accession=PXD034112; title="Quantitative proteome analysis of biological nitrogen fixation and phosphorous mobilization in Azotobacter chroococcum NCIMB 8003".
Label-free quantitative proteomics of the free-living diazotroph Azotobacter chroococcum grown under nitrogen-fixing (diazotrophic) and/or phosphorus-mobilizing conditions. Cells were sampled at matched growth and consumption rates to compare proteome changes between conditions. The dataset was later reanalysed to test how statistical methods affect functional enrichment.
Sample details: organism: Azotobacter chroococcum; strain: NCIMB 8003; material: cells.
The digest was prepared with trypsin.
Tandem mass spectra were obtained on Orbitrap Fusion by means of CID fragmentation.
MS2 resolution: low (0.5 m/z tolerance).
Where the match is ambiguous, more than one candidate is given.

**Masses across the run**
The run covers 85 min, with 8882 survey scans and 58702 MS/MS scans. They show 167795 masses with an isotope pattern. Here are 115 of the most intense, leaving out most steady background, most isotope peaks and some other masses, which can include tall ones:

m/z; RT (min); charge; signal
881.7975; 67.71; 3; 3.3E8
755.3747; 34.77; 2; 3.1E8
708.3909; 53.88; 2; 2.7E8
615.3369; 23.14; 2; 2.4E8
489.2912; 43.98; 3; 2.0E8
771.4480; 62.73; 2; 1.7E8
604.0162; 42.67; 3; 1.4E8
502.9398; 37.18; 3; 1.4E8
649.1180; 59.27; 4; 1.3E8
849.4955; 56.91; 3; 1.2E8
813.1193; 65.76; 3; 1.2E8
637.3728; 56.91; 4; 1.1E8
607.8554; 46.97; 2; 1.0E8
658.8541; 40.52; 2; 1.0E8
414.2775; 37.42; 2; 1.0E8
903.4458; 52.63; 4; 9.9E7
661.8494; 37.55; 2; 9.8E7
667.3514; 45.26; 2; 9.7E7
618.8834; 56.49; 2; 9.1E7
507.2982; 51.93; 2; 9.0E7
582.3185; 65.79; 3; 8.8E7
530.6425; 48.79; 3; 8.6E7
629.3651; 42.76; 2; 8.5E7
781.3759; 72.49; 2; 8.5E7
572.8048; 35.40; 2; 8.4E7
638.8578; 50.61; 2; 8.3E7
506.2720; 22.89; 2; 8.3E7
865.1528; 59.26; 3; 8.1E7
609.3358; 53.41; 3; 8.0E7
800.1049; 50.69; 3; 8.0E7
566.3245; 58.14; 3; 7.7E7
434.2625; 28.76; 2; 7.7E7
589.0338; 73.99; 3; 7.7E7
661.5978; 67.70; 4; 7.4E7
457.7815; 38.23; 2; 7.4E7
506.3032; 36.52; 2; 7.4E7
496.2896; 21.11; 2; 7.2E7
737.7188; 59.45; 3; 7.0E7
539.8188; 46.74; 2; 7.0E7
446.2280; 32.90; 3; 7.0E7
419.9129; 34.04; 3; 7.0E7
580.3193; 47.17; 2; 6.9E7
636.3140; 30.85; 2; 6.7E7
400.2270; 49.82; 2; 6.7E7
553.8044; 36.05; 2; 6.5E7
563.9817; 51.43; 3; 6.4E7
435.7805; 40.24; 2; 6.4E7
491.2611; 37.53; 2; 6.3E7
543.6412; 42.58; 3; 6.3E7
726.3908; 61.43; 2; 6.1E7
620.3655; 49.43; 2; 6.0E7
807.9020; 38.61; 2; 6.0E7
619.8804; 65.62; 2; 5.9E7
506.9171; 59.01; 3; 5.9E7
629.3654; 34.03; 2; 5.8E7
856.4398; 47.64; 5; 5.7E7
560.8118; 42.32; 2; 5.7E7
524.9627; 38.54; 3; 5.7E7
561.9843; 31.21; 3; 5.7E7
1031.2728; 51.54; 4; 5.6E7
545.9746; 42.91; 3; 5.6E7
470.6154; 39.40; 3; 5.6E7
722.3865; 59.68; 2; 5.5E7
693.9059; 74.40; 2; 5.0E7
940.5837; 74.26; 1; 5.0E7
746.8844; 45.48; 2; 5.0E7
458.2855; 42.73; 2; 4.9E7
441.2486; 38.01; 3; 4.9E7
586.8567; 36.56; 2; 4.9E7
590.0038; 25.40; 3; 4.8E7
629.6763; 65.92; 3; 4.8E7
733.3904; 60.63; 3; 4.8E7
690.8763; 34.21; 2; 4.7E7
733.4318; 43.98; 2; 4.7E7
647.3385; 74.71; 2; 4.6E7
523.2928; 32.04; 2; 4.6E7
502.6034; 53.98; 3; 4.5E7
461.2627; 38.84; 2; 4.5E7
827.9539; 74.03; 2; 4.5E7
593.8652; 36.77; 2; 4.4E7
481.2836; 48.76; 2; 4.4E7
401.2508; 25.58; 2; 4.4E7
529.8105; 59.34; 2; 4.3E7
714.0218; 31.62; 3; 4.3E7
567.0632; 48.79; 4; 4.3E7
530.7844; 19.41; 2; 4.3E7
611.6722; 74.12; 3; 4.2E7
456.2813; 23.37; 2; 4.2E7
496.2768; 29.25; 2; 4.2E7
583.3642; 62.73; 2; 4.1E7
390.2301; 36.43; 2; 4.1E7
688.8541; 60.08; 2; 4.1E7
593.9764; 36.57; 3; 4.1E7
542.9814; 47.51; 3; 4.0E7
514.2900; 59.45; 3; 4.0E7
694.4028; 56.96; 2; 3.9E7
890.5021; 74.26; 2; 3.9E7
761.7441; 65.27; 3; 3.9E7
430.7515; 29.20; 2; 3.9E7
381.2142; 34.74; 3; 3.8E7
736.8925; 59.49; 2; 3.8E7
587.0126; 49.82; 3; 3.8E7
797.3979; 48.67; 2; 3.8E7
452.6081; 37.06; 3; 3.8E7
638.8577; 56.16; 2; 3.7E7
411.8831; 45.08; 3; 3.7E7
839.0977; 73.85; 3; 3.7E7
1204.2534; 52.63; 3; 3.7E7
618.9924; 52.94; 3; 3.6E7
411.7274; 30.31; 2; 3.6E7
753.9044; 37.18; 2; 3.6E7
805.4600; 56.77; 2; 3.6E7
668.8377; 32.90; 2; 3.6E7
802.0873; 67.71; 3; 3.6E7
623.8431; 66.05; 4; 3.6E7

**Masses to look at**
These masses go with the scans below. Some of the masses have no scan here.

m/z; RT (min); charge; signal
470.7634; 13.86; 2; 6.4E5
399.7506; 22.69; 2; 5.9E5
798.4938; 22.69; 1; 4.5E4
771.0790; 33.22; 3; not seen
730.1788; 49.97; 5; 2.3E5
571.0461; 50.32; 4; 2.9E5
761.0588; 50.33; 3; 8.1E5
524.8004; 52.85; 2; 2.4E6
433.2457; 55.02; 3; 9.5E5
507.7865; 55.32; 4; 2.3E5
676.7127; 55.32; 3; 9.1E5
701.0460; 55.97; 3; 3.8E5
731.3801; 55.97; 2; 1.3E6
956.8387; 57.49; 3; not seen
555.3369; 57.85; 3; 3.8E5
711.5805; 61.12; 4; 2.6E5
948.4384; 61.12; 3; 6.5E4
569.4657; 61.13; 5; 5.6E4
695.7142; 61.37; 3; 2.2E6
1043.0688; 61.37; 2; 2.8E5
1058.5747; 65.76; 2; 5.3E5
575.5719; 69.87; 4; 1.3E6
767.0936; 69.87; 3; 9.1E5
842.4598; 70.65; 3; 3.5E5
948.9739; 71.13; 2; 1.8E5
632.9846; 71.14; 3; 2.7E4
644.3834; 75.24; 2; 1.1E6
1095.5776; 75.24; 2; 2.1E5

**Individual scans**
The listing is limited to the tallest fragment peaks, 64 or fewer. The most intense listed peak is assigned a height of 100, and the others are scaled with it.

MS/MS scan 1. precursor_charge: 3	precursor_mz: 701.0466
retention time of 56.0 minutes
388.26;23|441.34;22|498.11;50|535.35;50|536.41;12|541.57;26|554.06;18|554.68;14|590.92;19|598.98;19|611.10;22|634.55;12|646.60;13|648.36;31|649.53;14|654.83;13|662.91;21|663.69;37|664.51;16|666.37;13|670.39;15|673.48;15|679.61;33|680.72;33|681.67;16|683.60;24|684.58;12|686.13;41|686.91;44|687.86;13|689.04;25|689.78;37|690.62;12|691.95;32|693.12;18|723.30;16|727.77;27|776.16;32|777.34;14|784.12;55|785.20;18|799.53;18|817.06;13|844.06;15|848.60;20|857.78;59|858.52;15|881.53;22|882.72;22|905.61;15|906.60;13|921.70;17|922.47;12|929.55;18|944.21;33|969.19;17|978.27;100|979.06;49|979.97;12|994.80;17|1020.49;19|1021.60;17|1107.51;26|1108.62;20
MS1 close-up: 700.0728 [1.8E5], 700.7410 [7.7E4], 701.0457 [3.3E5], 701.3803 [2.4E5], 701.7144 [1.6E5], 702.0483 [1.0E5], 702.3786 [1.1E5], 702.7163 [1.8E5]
Peak assignments:
388.26 → y3 +QLK
535.35 → y4 +M[Oxidation]
648.36 → y5 +L
905.61 → y7 +EQ
1020.49 → y8 +D
1107.51 → y9 +S
611.10 → y10(2+) +L
646.60 → y11(2+) +A
689.78 → y12(2+) +S
723.30 → b7
441.34 → b9(2+) +SA
498.11 → b10(2+) +L
541.57 → b11(2+) +S
598.98 → b12(2+) +D
663.69 → b13(2+) +E
784.12 → b15(2+) +QL
857.78 → b16(2+) +M[Oxidation]
921.70 → b17(2+) +Q
978.27 → b18(2+) +L
848.60 → b16-18(2+)
536.41 → y4 M+1
649.53 → y5 M+1
1108.62 → y9 M+1
Candidate: ARLPEGVSALSDEQLM[Oxidation]QLK
Confidence: 99%

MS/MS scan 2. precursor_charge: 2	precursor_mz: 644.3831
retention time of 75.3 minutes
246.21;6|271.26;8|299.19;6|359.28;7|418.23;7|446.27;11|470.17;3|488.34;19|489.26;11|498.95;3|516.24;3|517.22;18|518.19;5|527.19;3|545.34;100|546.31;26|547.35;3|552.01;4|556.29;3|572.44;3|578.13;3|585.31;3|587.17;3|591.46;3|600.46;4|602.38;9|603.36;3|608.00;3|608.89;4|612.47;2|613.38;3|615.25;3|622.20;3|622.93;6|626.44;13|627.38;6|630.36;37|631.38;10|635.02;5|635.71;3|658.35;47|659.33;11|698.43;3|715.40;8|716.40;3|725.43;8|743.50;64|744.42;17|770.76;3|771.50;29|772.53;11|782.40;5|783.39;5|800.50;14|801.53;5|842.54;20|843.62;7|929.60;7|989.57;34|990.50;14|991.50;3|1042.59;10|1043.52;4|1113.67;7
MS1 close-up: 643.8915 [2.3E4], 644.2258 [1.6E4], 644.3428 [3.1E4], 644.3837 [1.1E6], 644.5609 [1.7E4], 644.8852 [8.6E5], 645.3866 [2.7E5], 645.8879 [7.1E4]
Peak assignments:
246.21 → y2 +AR
359.28 → y3 +L
488.34 → y4 +E
545.34 → y5 +G
658.35 → y6 +L
771.50 → y7 +I
842.54 → y8 +A
989.57 → y9 +F
552.01 → y10(2+) +I
608.89 → y12(2+) +GG
299.19 → b4
446.27 → b5 +F
517.22 → b6 +A
630.36 → b7 +I
743.50 → b8 +L
800.50 → b9 +G
929.60 → b10 +E
1042.59 → b11 +L
1113.67 → b12 +A
612.47 → b7-18
725.43 → b8-18
782.40 → b9-18
271.26 → a4
418.23 → a5
602.38 → a7
518.19 → b6 M+1
546.31 → y5 M+1
631.38 → b7 M+1
659.33 → y6 M+1
744.42 → b8 M+1
772.53 → y7 M+1
801.53 → b9 M+1
843.62 → y8 M+1
990.50 → y9 M+1
1043.52 → b11 M+1
Candidate: AGGIFAILGELAR
Confidence: 99%

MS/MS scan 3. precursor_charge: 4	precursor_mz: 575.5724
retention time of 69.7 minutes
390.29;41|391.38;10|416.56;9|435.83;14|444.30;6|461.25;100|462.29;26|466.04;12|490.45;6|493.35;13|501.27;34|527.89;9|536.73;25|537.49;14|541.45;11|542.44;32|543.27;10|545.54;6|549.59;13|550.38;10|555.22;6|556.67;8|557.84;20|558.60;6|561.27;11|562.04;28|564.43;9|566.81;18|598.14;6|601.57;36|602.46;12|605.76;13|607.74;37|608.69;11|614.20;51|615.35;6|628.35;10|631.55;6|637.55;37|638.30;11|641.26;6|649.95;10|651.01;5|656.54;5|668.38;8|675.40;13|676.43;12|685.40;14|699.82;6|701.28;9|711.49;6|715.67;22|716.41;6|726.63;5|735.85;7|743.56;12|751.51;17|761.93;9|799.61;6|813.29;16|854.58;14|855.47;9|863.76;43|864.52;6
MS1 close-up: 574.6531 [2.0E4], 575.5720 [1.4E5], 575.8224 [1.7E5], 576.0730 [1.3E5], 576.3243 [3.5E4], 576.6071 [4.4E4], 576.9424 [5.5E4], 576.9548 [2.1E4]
Peak assignments:
390.29 → y4
461.25 → y5 +A
675.40 → y7 +TI
601.57 → y12(2+)
715.67 → y14(2+) +DL
799.61 → b8
435.83 → b9(2+) +A
493.35 → b10(2+) +D
614.20 → b12(2+) +LE
649.95 → b13(2+) +A
542.44 → b16(3+) +AVR
863.76 → b17(2+) +T
637.55 → b19(3+) +IA
444.30 → y5-17
501.27 → y15(3+) or y10(2+)
391.38 → y4 M+1
462.29 → y5 M+1
Candidate: AKQADLTAADLEAAVRTIAGSAR
Confidence: 99%

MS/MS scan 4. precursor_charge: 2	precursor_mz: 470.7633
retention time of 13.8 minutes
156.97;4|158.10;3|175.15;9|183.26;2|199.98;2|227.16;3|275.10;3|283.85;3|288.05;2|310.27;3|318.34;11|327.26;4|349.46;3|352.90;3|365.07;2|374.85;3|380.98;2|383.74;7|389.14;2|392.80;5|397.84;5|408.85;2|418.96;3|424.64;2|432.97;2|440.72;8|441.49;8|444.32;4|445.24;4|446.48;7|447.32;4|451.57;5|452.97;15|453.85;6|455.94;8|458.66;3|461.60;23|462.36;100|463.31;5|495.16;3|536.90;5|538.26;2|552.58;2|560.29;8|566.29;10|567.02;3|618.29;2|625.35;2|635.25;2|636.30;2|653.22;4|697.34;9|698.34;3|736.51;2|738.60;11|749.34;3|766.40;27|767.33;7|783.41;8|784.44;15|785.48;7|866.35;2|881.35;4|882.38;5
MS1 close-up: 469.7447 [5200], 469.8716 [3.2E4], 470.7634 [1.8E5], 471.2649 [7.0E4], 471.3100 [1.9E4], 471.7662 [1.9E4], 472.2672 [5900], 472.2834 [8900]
Peak assignments:
175.15 → y1 +R
560.29 → y5
697.34 → y6 +H
784.44 → y7 +S
392.80 → y7(2+)
495.16 → b4
566.29 → b5 +A
766.40 → b7 +SL
227.16 → b2-17
635.25 → b6-18
318.34 → b6-18(2+)
749.34 → b7-17
625.35 → a6
461.60 → precursor-18(2+)
698.34 → y6 M+1
785.48 → y7 M+1
Candidate: RSHNASLR
Confidence: 99%

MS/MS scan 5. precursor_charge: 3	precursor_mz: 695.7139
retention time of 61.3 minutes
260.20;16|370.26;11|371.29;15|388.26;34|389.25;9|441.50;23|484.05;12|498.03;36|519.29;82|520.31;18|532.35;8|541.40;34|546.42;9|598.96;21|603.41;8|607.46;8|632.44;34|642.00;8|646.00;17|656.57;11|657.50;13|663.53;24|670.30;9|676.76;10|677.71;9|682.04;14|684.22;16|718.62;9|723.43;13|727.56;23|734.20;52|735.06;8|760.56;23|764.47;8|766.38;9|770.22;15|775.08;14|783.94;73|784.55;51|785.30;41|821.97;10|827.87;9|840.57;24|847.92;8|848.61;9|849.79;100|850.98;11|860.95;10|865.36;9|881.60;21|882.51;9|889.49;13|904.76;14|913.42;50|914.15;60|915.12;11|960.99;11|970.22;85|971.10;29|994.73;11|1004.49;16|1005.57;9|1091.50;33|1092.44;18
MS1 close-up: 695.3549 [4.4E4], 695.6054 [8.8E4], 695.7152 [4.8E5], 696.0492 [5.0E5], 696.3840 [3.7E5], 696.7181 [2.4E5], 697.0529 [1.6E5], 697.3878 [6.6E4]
Compared with scan 1, this peptide measures about 16.00 Da lighter. Recurring here: scan 1's b7, b9(2+), b10(2+), b11(2+), b12(2+), b13(2+), b15(2+) and y3. Moved by the same mass, divided by the ion's charge: scan 1's b16(2+) to 849.79, b17(2+) to 913.42, b18(2+) to 970.22, y4 to 519.29, y5 to 632.44.
Peak assignments:
260.20 → y2 +LK
388.26 → y3 +Q
519.29 → y4 +M
632.44 → y5 +L
760.56 → y6 +Q
889.49 → y7 +E
1004.49 → y8 +D
1091.50 → y9 +S
546.42 → y9(2+)
682.04 → y12(2+) +SAL
723.43 → b7
881.60 → b9 +SA
441.50 → b9(2+)
994.73 → b10 +L
498.03 → b10(2+)
541.40 → b11(2+) +S
598.96 → b12(2+) +D
663.53 → b13(2+) +E
727.56 → b14(2+) +Q
783.94 → b15(2+) +L
849.79 → b16(2+) +M
913.42 → b17(2+) +Q
970.22 → b18(2+) +L
370.26 → y3-18
371.29 → y3-17
532.35 → b11-18(2+)
718.62 → b14-18(2+)
775.08 → b15-18(2+)
840.57 → b16-18(2+)
389.25 → y3 M+1
520.31 → y4 M+1
882.51 → b9 M+1
1005.57 → y8 M+1
1092.44 → y9 M+1
Candidate: ARLPEGVSALSDEQLMQLK
Confidence: 99%

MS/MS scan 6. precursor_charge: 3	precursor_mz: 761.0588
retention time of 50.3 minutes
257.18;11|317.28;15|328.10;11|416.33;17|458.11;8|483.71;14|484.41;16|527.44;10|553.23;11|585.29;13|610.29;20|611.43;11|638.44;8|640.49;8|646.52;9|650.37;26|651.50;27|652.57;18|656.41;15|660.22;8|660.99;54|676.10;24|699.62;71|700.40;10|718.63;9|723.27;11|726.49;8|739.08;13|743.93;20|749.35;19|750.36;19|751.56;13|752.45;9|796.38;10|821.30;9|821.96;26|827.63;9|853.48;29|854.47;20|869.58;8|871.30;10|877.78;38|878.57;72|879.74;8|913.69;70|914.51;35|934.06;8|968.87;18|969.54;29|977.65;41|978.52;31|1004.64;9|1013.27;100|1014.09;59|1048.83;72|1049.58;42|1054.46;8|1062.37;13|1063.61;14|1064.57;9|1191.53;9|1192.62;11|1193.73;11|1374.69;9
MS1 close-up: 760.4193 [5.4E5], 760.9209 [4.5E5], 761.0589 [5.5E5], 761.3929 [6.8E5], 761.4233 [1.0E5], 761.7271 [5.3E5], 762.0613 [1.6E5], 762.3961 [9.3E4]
Peak assignments:
416.33 → y3 +QIR
553.23 → y4 +H
610.29 → y5 +G
796.38 → y6 +W
853.48 → y7 +G
585.29 → y10(2+) +SDI
821.30 → y14(2+)
877.78 → y15(2+) +L
913.69 → y16(2+) +A
977.65 → y17(2+) +Q
1013.27 → y18(2+) +A
1048.83 → y19(2+) +A
723.27 → y20(3+) +A
257.18 → b3 +NAA
328.10 → b4 +A
527.44 → b6 +QA
1054.46 → b20(2+)
1063.61 → y9-18
827.63 → b16-18(2+)
699.62 → y12(2+) or y19(3+)
854.47 → y7 M+1
1064.57 → y9-18 M+1
Candidate: NAAAQALEDTKSDIGWGHQIR
Confidence: 99%

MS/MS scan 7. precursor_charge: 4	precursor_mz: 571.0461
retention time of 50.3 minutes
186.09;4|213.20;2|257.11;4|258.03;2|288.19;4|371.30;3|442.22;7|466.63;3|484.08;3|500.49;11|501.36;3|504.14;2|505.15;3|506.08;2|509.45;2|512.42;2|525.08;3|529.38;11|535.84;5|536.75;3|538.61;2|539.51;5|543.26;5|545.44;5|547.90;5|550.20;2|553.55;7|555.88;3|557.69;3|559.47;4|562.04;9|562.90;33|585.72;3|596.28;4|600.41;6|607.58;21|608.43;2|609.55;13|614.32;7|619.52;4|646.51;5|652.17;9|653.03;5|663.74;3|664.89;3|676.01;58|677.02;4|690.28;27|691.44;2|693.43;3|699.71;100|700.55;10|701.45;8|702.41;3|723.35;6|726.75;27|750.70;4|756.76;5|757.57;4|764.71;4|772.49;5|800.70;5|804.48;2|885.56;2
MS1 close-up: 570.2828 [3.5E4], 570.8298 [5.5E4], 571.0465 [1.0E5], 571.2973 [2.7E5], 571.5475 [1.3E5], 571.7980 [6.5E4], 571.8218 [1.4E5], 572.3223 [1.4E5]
Peak assignments:
288.19 → y2 +IR
609.55 → y16(3+)
652.17 → y17(3+) +Q
676.01 → y18(3+) +A
186.09 → b2 +NA
257.11 → b3 +A
690.28 → y12-18(2+)
699.71 → y12(2+) or y19(3+)
Candidate: NAAAQALEDTKSDIGWGHQIR
Confidence: 99%

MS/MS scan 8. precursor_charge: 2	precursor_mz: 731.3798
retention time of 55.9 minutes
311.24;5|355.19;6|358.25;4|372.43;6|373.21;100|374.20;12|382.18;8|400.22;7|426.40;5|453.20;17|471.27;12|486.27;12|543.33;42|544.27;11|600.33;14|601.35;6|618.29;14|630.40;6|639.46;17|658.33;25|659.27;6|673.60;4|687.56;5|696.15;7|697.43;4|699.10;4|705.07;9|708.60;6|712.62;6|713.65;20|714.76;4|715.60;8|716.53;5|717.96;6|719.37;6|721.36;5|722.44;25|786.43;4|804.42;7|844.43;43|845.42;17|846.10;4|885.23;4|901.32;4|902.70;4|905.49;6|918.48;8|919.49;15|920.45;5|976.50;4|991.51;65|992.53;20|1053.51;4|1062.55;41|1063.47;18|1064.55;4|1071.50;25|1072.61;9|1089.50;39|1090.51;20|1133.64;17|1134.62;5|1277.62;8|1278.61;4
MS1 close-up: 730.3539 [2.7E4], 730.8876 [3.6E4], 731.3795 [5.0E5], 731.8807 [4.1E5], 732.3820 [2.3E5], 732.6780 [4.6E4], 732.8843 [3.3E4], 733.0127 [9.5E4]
Peak assignments:
373.21 → y3 +PTR
486.27 → y4 +L
543.33 → y5 +G
658.33 → y6 +D
844.43 → y8 +DA
991.51 → y9 +F
1062.55 → y10 +A
1133.64 → y11 +A
1277.62 → y13 +GS
639.46 → y13(2+)
400.22 → b5
471.27 → b6 +A
618.29 → b7 +F
804.42 → b9 +DA
919.49 → b10 +D
976.50 → b11 +G
1089.50 → b12 +L
355.19 → y3-18
311.24 → b4-18
382.18 → b5-18
453.20 → b6-18
600.33 → b7-18
786.43 → b9-18
901.32 → b10-18
1071.50 → b12-18
722.44 → precursor-18(2+)
374.20 → y3 M+1
544.27 → y5 M+1
601.35 → b7-18 M+1
659.27 → y6 M+1
845.42 → y8 M+1
920.45 → b10 M+1
992.53 → y9 M+1
1063.47 → y10 M+1
1072.61 → b12-18 M+1
1090.51 → b12 M+1
1134.62 → y11 M+1
1278.61 → y13 M+1
Candidate: ALGSAAFDADGLPTR
Confidence: 99%

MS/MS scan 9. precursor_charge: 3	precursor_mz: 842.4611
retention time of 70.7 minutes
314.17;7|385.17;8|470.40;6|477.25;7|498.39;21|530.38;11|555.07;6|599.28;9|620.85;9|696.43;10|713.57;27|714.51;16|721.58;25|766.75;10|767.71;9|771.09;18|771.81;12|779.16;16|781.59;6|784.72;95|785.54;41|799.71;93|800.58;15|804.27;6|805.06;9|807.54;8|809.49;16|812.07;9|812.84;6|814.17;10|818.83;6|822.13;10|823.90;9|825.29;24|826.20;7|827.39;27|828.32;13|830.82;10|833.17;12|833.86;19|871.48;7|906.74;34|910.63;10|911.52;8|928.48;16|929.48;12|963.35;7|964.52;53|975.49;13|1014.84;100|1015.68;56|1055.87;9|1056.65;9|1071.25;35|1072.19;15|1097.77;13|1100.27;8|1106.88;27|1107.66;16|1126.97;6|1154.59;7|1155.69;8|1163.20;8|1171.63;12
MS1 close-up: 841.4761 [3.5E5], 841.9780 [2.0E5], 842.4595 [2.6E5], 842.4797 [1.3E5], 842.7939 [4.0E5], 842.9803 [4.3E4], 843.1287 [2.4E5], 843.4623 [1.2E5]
Peak assignments:
784.72 → y7
713.57 → y13(2+)
771.09 → y14(2+) +D
799.71 → y15(2+) +G
906.74 → y17(2+) +LT
1014.84 → y19(2+) +TN[Deamidated]
1071.25 → y20(2+) +L
1106.88 → y21(2+) +A
314.17 → b3 +ALE
385.17 → b4 +A
498.39 → b5 +L
827.39 → b8 +TN[Deamidated]L
928.48 → b9 +T
822.13 → b16(2+)
871.48 → b17(2+) +V
696.43 → b7-18
809.49 → b8-18
910.63 → b9-18
785.54 → y7 M+1
828.32 → b8 M+1
929.48 → b9 M+1
Candidate: ALEALTN[Deamidated]LTGDNADQNVGIAVLRR
Confidence: 85%
Competing matches: anything else, probability 15%

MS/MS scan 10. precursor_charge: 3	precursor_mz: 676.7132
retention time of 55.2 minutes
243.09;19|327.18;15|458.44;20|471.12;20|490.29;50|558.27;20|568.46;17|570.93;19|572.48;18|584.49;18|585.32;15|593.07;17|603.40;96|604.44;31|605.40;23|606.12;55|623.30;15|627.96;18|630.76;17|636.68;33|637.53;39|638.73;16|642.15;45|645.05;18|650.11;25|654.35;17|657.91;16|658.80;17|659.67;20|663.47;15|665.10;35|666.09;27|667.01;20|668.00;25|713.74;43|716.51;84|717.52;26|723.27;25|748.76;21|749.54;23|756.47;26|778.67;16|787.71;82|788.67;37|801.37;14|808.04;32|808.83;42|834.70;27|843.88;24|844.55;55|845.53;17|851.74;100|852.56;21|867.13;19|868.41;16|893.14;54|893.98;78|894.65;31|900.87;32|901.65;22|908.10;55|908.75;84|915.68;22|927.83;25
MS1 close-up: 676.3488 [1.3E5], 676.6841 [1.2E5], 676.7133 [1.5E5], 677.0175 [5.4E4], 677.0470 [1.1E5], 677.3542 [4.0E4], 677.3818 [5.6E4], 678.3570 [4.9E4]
Peak assignments:
490.29 → y4
603.40 → y5 +I
716.51 → y6 +I
844.55 → y7 +K
915.68 → y8 +A
458.44 → y8(2+)
572.48 → y10(2+) +VE
636.68 → y11(2+) +E
723.27 → y13(2+) +GD
787.71 → y14(2+) +E
851.74 → y15(2+) +K
908.10 → y16(2+) +L
327.18 → b3 +NVL
756.47 → b7
593.07 → b11(2+)
713.74 → b13(2+) +KI
927.83 → b17(2+)
623.30 → b6-18
868.41 → b8-17
604.44 → y5 M+1
717.52 → y6 M+1
845.53 → y7 M+1
Candidate: NVLKEGDEVEAKIISIDR
Confidence: 99%

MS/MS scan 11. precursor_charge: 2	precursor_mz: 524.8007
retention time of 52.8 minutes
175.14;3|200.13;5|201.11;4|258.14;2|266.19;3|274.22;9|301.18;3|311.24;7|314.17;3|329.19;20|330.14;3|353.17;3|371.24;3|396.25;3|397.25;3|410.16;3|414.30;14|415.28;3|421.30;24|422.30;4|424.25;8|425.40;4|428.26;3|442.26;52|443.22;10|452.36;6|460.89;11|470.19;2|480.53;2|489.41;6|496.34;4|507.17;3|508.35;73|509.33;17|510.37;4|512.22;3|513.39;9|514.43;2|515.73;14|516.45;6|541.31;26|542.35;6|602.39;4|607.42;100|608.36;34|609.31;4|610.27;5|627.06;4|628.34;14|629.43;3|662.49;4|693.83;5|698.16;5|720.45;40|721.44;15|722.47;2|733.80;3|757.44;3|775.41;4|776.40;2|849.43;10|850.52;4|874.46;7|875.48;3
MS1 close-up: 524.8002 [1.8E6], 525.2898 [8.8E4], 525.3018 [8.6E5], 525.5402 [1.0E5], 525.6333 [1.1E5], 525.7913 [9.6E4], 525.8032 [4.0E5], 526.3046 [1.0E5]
Peak assignments:
175.14 → y1 +R
274.22 → y2 +V
421.30 → y3 +F
508.35 → y4 +S
607.42 → y5 +V
720.45 → y6 +I
849.43 → y7 +E
460.89 → y8(2+) +A
200.13 → b3 +AGA
329.19 → b4 +E
442.26 → b5 +I
541.31 → b6 +V
628.34 → b7 +S
775.41 → b8 +F
874.46 → b9 +V
311.24 → b4-18
424.25 → b5-18
610.27 → b7-18
757.44 → b8-18
301.18 → a4
414.30 → a5
515.73 → precursor-18(2+)
422.30 → y3 M+1
443.22 → b5 M+1
509.33 → y4 M+1
542.35 → b6 M+1
608.36 → y5 M+1
629.43 → b7 M+1
721.44 → y6 M+1
776.40 → b8 M+1
850.52 → y7 M+1
875.48 → b9 M+1
Candidate: AGAEIVSFVR
Confidence: 99%

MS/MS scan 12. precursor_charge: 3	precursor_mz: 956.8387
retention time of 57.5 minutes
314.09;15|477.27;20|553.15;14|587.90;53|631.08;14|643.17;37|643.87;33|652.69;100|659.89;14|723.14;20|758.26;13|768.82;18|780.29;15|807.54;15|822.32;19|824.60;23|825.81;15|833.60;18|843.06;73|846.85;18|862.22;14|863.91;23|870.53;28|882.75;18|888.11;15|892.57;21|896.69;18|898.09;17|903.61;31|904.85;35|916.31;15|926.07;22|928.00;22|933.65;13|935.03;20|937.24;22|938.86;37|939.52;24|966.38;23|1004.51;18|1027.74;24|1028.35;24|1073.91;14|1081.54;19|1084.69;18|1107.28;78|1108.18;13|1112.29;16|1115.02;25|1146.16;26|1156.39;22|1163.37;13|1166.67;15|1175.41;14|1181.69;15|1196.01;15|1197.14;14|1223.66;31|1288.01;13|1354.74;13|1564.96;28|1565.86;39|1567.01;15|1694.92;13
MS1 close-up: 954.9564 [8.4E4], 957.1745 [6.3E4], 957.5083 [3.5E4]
Peak assignments:
477.27 → y4
587.90 → y10(2+)
652.69 → y11(2+) +E
904.85 → y16(2+)
1115.02 → y20(2+)
843.06 → y23(3+) +ALL
833.60 → b8
1564.96 → b15
1073.91 → b20(2+)
1196.01 → b22(2+) +ED
314.09 → a3
Candidate: ILDALLPPARQGFGDEPVTREDSNTR at M+1
Confidence: 70%
Competing matches: anything else, probability 30%

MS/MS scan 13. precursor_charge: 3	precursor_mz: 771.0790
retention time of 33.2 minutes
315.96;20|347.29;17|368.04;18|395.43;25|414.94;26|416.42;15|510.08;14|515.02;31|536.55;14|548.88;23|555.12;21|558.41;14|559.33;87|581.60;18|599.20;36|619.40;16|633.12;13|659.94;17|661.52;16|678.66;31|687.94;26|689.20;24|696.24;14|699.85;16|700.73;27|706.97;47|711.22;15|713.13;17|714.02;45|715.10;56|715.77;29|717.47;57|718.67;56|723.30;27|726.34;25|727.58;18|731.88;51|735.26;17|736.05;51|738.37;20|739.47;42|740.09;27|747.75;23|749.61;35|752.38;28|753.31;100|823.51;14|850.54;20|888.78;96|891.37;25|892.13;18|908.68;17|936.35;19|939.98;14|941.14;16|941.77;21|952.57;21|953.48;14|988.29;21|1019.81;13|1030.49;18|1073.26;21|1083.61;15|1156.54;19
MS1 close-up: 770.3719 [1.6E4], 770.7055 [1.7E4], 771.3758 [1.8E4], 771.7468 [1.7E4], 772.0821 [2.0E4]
Peak assignments: nothing assigned
Candidate: no reliable match

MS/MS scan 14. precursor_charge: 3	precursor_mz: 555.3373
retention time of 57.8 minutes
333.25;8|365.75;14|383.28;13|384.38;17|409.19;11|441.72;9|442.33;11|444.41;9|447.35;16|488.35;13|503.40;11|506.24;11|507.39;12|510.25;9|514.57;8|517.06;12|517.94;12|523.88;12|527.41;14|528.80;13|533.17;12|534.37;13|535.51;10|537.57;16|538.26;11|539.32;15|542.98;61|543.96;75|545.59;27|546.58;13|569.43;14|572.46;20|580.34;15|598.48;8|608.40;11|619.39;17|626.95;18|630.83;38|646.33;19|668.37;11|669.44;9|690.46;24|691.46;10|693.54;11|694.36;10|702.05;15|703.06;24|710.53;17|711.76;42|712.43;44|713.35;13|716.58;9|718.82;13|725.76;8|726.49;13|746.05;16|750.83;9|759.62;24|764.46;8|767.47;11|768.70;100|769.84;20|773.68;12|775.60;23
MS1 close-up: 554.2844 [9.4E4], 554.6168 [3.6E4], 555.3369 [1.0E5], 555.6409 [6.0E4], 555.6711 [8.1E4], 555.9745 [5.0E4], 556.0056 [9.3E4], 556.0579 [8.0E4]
Peak assignments:
444.41 → y4
767.47 → y7 +HSV
569.43 → y11(2+)
626.95 → y12(2+) +D
711.76 → y14(2+) +GI
768.70 → y15(2+) +L
527.41 → b5
598.48 → b6 +A
703.06 → b14(2+) or y14-18(2+)
759.62 → b15(2+) or y15-18(2+)
Candidate: KLGIDAALDHSVALLK
Confidence: 99%

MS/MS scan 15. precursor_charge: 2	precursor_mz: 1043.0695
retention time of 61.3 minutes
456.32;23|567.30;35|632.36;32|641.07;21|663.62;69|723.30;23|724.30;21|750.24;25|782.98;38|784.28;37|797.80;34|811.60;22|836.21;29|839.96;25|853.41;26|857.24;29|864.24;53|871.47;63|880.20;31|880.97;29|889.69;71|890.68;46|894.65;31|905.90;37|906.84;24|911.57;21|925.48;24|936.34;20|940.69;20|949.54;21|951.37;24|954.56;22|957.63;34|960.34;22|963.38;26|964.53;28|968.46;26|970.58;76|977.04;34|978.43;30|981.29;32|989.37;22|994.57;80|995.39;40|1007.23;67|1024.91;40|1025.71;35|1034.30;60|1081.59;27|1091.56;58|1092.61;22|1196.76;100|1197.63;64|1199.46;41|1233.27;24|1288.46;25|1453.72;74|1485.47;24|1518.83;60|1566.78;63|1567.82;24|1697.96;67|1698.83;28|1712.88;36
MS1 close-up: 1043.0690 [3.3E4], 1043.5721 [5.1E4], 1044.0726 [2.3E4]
Same neutral mass as scan 5, at another charge and at about the same time. Recurring here: scan 5's b7, b10, y5, y7 and y9.
Peak assignments:
632.36 → y5
889.69 → y7 +EQ
1091.56 → y9 +SD
1518.83 → y14
567.30 → b5
723.30 → b7 +GV
994.57 → b10 +SAL
1081.59 → b11 +S
1196.76 → b12 +D
1453.72 → b14 +EQ
1566.78 → b15 +L
1697.96 → b16 +M
1034.30 → precursor-18(2+)
890.68 → y7 M+1
995.39 → b10 M+1
1092.61 → y9 M+1
1197.63 → b12 M+1
1567.82 → b15 M+1
1698.83 → b16 M+1
Candidate: ARLPEGVSALSDEQLMQLK
Confidence: 99%

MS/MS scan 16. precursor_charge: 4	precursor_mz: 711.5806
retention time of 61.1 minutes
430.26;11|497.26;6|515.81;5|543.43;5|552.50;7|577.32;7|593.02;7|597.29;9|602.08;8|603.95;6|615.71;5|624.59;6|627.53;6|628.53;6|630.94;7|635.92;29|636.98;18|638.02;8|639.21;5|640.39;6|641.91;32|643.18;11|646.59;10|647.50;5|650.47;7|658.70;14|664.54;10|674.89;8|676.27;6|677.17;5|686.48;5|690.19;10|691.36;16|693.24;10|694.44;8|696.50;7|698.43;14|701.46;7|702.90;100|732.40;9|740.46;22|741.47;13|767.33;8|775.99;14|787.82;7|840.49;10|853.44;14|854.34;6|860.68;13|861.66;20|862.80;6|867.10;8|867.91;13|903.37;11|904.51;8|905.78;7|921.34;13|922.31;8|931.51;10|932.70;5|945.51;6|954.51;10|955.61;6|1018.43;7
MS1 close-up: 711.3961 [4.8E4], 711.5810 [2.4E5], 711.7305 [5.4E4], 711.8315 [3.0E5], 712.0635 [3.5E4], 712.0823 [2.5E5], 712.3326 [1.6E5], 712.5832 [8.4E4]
Peak assignments:
430.26 → y4
577.32 → y5 +F
853.44 → y7 +LY
954.51 → y8 +T
775.99 → y12(2+)
840.49 → y13(2+) +E
641.91 → y15(3+) +DK
921.34 → b7
945.51 → b14(2+)
903.37 → b7-18
1018.43 → b8-18
867.91 → b13-18(2+)
740.46 → y6 or b11(2+)
854.34 → y7 M+1
922.31 → b7 M+1
955.61 → y8 M+1
Candidate: EDFEERDDKEWLC[Carbamidomethyl]HTLYFPGEK
Confidence: 99%

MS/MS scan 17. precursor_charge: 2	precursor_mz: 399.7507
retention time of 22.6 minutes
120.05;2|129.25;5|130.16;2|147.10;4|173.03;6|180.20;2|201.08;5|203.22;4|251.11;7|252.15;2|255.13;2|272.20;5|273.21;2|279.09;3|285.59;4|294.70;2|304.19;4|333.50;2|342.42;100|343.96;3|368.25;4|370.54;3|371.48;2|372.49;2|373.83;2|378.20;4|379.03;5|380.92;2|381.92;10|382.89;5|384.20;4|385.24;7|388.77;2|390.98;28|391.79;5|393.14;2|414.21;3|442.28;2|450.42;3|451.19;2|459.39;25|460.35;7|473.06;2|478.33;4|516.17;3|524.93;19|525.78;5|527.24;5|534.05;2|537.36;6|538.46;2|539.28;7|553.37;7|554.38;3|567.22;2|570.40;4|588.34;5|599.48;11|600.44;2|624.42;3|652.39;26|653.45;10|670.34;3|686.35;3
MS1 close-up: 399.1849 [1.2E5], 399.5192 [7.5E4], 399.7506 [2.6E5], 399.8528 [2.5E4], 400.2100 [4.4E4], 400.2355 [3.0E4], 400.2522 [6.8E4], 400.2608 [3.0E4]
Peak assignments:
272.20 → y2 +PR
385.24 → y3 +I
599.48 → y5 +VD
670.34 → y6 +A
414.21 → b4
527.24 → b5 +I
624.42 → b6 +P
368.25 → y3-17
652.39 → y6-18
390.98 → precursor-18(2+)
600.44 → y5 M+1
653.45 → y6-18 M+1
Candidate: KAVDIPR
Confidence: 90%
Competing matches: DIRPAVK, probability 5%
More than one peptide fits the precursor and some of the fragments.

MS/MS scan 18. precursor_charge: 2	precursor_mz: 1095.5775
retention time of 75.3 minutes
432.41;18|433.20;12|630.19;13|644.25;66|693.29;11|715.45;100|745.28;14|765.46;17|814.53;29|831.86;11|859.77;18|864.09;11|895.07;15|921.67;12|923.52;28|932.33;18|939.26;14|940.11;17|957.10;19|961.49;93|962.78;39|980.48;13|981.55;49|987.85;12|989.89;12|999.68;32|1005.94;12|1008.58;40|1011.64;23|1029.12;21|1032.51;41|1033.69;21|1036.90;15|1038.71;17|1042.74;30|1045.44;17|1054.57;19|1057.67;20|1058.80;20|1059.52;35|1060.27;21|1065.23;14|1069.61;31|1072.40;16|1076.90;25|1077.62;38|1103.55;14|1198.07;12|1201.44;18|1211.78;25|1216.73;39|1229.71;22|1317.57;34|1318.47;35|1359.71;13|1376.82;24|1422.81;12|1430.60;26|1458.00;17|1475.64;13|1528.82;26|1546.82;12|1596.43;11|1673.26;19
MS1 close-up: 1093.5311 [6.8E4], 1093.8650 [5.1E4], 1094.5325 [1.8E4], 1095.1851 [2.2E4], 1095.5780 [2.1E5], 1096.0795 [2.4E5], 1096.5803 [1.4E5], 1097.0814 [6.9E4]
Peak assignments:
432.41 → y4
644.25 → y6 +PD
715.45 → y7 +A
814.53 → y8 +V
961.49 → y9 +F
1032.51 → y10 +A
1103.55 → y11 +A
1216.73 → y12 +L
1317.57 → y13 +T
1430.60 → y14 +L
1229.71 → b12
1376.82 → b13 +F
1475.64 → b14 +V
1546.82 → b15 +A
630.19 → b6-17
1069.61 → b10-18
1211.78 → b12-18
1359.71 → b13-17
1528.82 → b15-18
1033.69 → y10 M+1
Candidate: QFNEAGLLTLAAFVAPDAEGR
Confidence: 75%
Competing matches: QFNEAGIITLAAFVAPDAEGR, probability 25%
The I/L forms fit the peaks equally well.

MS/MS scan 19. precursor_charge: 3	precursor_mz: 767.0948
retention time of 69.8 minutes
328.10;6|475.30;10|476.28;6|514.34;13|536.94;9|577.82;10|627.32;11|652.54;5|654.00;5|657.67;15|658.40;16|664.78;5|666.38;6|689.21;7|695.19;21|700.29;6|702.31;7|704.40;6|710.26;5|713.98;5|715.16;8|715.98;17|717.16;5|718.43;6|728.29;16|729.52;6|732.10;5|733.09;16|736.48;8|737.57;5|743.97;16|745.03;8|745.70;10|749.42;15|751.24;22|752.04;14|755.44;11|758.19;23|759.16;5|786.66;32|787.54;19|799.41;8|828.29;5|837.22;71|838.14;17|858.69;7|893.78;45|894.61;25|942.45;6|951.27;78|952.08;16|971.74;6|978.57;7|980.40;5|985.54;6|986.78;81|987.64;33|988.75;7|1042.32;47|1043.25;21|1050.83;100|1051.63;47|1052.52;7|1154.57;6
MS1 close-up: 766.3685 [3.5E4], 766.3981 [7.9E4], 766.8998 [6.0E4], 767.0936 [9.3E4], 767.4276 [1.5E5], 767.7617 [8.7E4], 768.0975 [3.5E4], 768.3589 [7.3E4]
Peak assignments:
536.94 → y11(2+)
751.24 → y15(2+)
786.66 → y16(2+) +A
837.22 → y17(2+) +T
893.78 → y18(2+) +L
951.27 → y19(2+) +D
986.78 → y20(2+) +A
1050.83 → y21(2+) +Q
328.10 → b3 +AKQ
514.34 → b5 +AD
627.32 → b6 +L
728.29 → b7 +T
799.41 → b8 +A
985.54 → b10 +AD
Candidate: AKQADLTAADLEAAVRTIAGSAR
Confidence: 90%

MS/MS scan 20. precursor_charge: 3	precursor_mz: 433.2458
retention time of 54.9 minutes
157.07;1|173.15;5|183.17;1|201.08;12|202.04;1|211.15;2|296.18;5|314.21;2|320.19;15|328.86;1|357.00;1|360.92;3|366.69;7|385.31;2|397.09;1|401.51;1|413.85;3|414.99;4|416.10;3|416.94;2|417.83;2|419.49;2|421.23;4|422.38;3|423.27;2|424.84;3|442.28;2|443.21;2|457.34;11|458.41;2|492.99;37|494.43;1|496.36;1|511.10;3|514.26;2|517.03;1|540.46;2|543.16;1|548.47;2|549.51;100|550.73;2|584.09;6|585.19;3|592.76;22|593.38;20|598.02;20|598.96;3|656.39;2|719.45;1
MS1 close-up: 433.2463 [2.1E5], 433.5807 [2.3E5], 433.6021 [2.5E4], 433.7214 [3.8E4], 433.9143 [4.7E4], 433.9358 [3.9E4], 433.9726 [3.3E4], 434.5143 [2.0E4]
Peak assignments:
514.26 → y4
413.85 → y8(2+)
457.34 → y9(2+) +S
492.99 → y10(2+) +A
549.51 → y11(2+) +I
592.76 → y12(2+) +S
201.08 → b2 +LS
296.18 → b3-18
173.15 → a2
Candidate: LSIASGIAAAMHR
Confidence: 99%

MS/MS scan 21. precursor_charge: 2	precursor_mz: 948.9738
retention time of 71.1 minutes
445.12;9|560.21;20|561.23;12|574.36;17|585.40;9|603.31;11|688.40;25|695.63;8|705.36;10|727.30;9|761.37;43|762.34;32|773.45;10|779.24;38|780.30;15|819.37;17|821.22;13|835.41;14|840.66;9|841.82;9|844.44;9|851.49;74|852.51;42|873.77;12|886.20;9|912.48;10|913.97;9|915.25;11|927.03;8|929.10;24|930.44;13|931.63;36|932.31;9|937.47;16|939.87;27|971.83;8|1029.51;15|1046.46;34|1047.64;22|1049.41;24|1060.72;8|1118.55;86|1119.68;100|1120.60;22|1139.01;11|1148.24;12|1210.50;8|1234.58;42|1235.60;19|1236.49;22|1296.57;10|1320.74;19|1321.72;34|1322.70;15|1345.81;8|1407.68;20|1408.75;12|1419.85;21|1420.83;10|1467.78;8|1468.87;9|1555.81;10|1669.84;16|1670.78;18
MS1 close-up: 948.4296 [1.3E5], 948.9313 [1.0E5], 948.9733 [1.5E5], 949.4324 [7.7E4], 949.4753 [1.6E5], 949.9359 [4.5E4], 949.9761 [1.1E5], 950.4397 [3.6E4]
Peak assignments:
574.36 → y4
688.40 → y5 +N
851.49 → y6 +Y
1118.55 → y9 +PAV
1320.74 → y11 +SD
1407.68 → y12 +S
1669.84 → y14 +DF
835.41 → y14(2+)
779.24 → b7
1046.46 → b10 +PAV
560.21 → b5-17
761.37 → b7-18
930.44 → b9-17
1029.51 → b10-17
939.87 → precursor-18(2+)
780.30 → b7 M+1
852.51 → y6 M+1
1047.64 → b10 M+1
1408.75 → y12 M+1
1670.78 → y14 M+1
Candidate: QVDFSSDPAVYNQLWK
Confidence: 90%

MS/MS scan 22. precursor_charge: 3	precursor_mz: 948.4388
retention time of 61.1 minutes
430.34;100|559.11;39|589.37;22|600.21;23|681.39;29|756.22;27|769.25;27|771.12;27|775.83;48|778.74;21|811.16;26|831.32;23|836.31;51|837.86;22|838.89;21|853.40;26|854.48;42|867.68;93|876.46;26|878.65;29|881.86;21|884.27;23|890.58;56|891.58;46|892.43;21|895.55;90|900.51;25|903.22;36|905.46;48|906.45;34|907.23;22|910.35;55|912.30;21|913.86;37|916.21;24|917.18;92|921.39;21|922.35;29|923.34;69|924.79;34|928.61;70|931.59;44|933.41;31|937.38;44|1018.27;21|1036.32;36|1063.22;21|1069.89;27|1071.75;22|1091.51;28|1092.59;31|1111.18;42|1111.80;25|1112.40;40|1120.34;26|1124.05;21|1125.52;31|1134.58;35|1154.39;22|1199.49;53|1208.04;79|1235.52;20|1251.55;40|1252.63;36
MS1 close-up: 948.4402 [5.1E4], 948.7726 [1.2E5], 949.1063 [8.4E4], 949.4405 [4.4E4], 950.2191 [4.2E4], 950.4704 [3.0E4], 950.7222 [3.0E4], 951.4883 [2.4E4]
The same neutral mass as scan 16, in a different charge state and at about the same time. Shared peaks include scan 16's b7, y4, y7 and y12(2+).
Peak assignments:
430.34 → y4
853.40 → y7 +LYF
1091.51 → y9 +HT
1251.55 → y10 +C[Carbamidomethyl]
775.83 → y12(2+) +WL
905.46 → y21(3+)
921.39 → b7
1036.32 → b8 +D
837.86 → b19(3+)
1018.27 → b8-18
1252.63 → y10 M+1
Candidate: EDFEERDDKEWLC[Carbamidomethyl]HTLYFPGEK
Confidence: 90%

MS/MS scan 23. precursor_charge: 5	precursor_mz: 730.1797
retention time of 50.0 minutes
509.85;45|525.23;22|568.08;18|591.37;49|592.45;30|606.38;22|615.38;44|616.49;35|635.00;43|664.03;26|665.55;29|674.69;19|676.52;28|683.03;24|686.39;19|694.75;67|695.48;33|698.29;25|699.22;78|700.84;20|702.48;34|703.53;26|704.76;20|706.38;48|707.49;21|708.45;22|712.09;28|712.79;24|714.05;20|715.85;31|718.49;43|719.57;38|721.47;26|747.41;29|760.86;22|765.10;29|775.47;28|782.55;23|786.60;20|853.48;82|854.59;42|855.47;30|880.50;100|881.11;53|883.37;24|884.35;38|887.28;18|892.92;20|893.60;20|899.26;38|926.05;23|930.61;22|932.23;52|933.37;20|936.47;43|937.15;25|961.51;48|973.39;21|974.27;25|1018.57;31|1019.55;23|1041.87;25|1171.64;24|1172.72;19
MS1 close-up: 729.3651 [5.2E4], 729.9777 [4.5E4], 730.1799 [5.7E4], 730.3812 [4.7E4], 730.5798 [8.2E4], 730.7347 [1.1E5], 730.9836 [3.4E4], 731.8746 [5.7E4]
Peak assignments:
591.37 → y5
706.38 → y6 +D
853.48 → y7 +F
664.03 → y12(2+)
1041.87 → y18(2+)
936.47 → y25(3+)
615.38 → b6
683.03 → b13(2+)
707.49 → y6 M+1
854.59 → y7 M+1
Candidate: KTEGAQPKPNDVVTVHYEGRLTDGTVFDSSIER at M+1
Confidence: 90%

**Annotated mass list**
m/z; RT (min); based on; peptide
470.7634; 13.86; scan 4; RSHNASLR
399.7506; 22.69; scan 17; KAVDIPR
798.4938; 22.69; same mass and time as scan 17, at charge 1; KAVDIPR
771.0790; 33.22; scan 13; not assigned
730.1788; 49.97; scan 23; KTEGAQPKPNDVVTVHYEGRLTDGTVFDSSIER at M+1
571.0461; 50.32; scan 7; NAAAQALEDTKSDIGWGHQIR
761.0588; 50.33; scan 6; NAAAQALEDTKSDIGWGHQIR
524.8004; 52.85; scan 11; AGAEIVSFVR
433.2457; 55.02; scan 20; LSIASGIAAAMHR
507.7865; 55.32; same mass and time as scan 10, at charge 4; NVLKEGDEVEAKIISIDR
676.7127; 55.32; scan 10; NVLKEGDEVEAKIISIDR
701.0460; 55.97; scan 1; ARLPEGVSALSDEQLM[Oxidation]QLK
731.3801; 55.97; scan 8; ALGSAAFDADGLPTR
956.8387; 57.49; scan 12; ILDALLPPARQGFGDEPVTREDSNTR at M+1 (uncertain)
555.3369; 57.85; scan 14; KLGIDAALDHSVALLK
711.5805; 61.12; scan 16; EDFEERDDKEWLC[Carbamidomethyl]HTLYFPGEK
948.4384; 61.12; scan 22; EDFEERDDKEWLC[Carbamidomethyl]HTLYFPGEK
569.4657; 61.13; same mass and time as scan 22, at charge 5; EDFEERDDKEWLC[Carbamidomethyl]HTLYFPGEK
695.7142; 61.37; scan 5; ARLPEGVSALSDEQLMQLK
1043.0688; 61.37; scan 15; ARLPEGVSALSDEQLMQLK
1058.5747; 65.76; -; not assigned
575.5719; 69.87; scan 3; AKQADLTAADLEAAVRTIAGSAR
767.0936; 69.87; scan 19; AKQADLTAADLEAAVRTIAGSAR
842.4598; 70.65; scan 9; ALEALTN[Deamidated]LTGDNADQNVGIAVLRR
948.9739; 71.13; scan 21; QVDFSSDPAVYNQLWK
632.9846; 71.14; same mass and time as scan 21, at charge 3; QVDFSSDPAVYNQLWK
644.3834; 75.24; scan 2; AGGIFAILGELAR
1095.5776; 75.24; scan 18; QFNEAGLLTLAAFVAPDAEGR (I or L uncertain)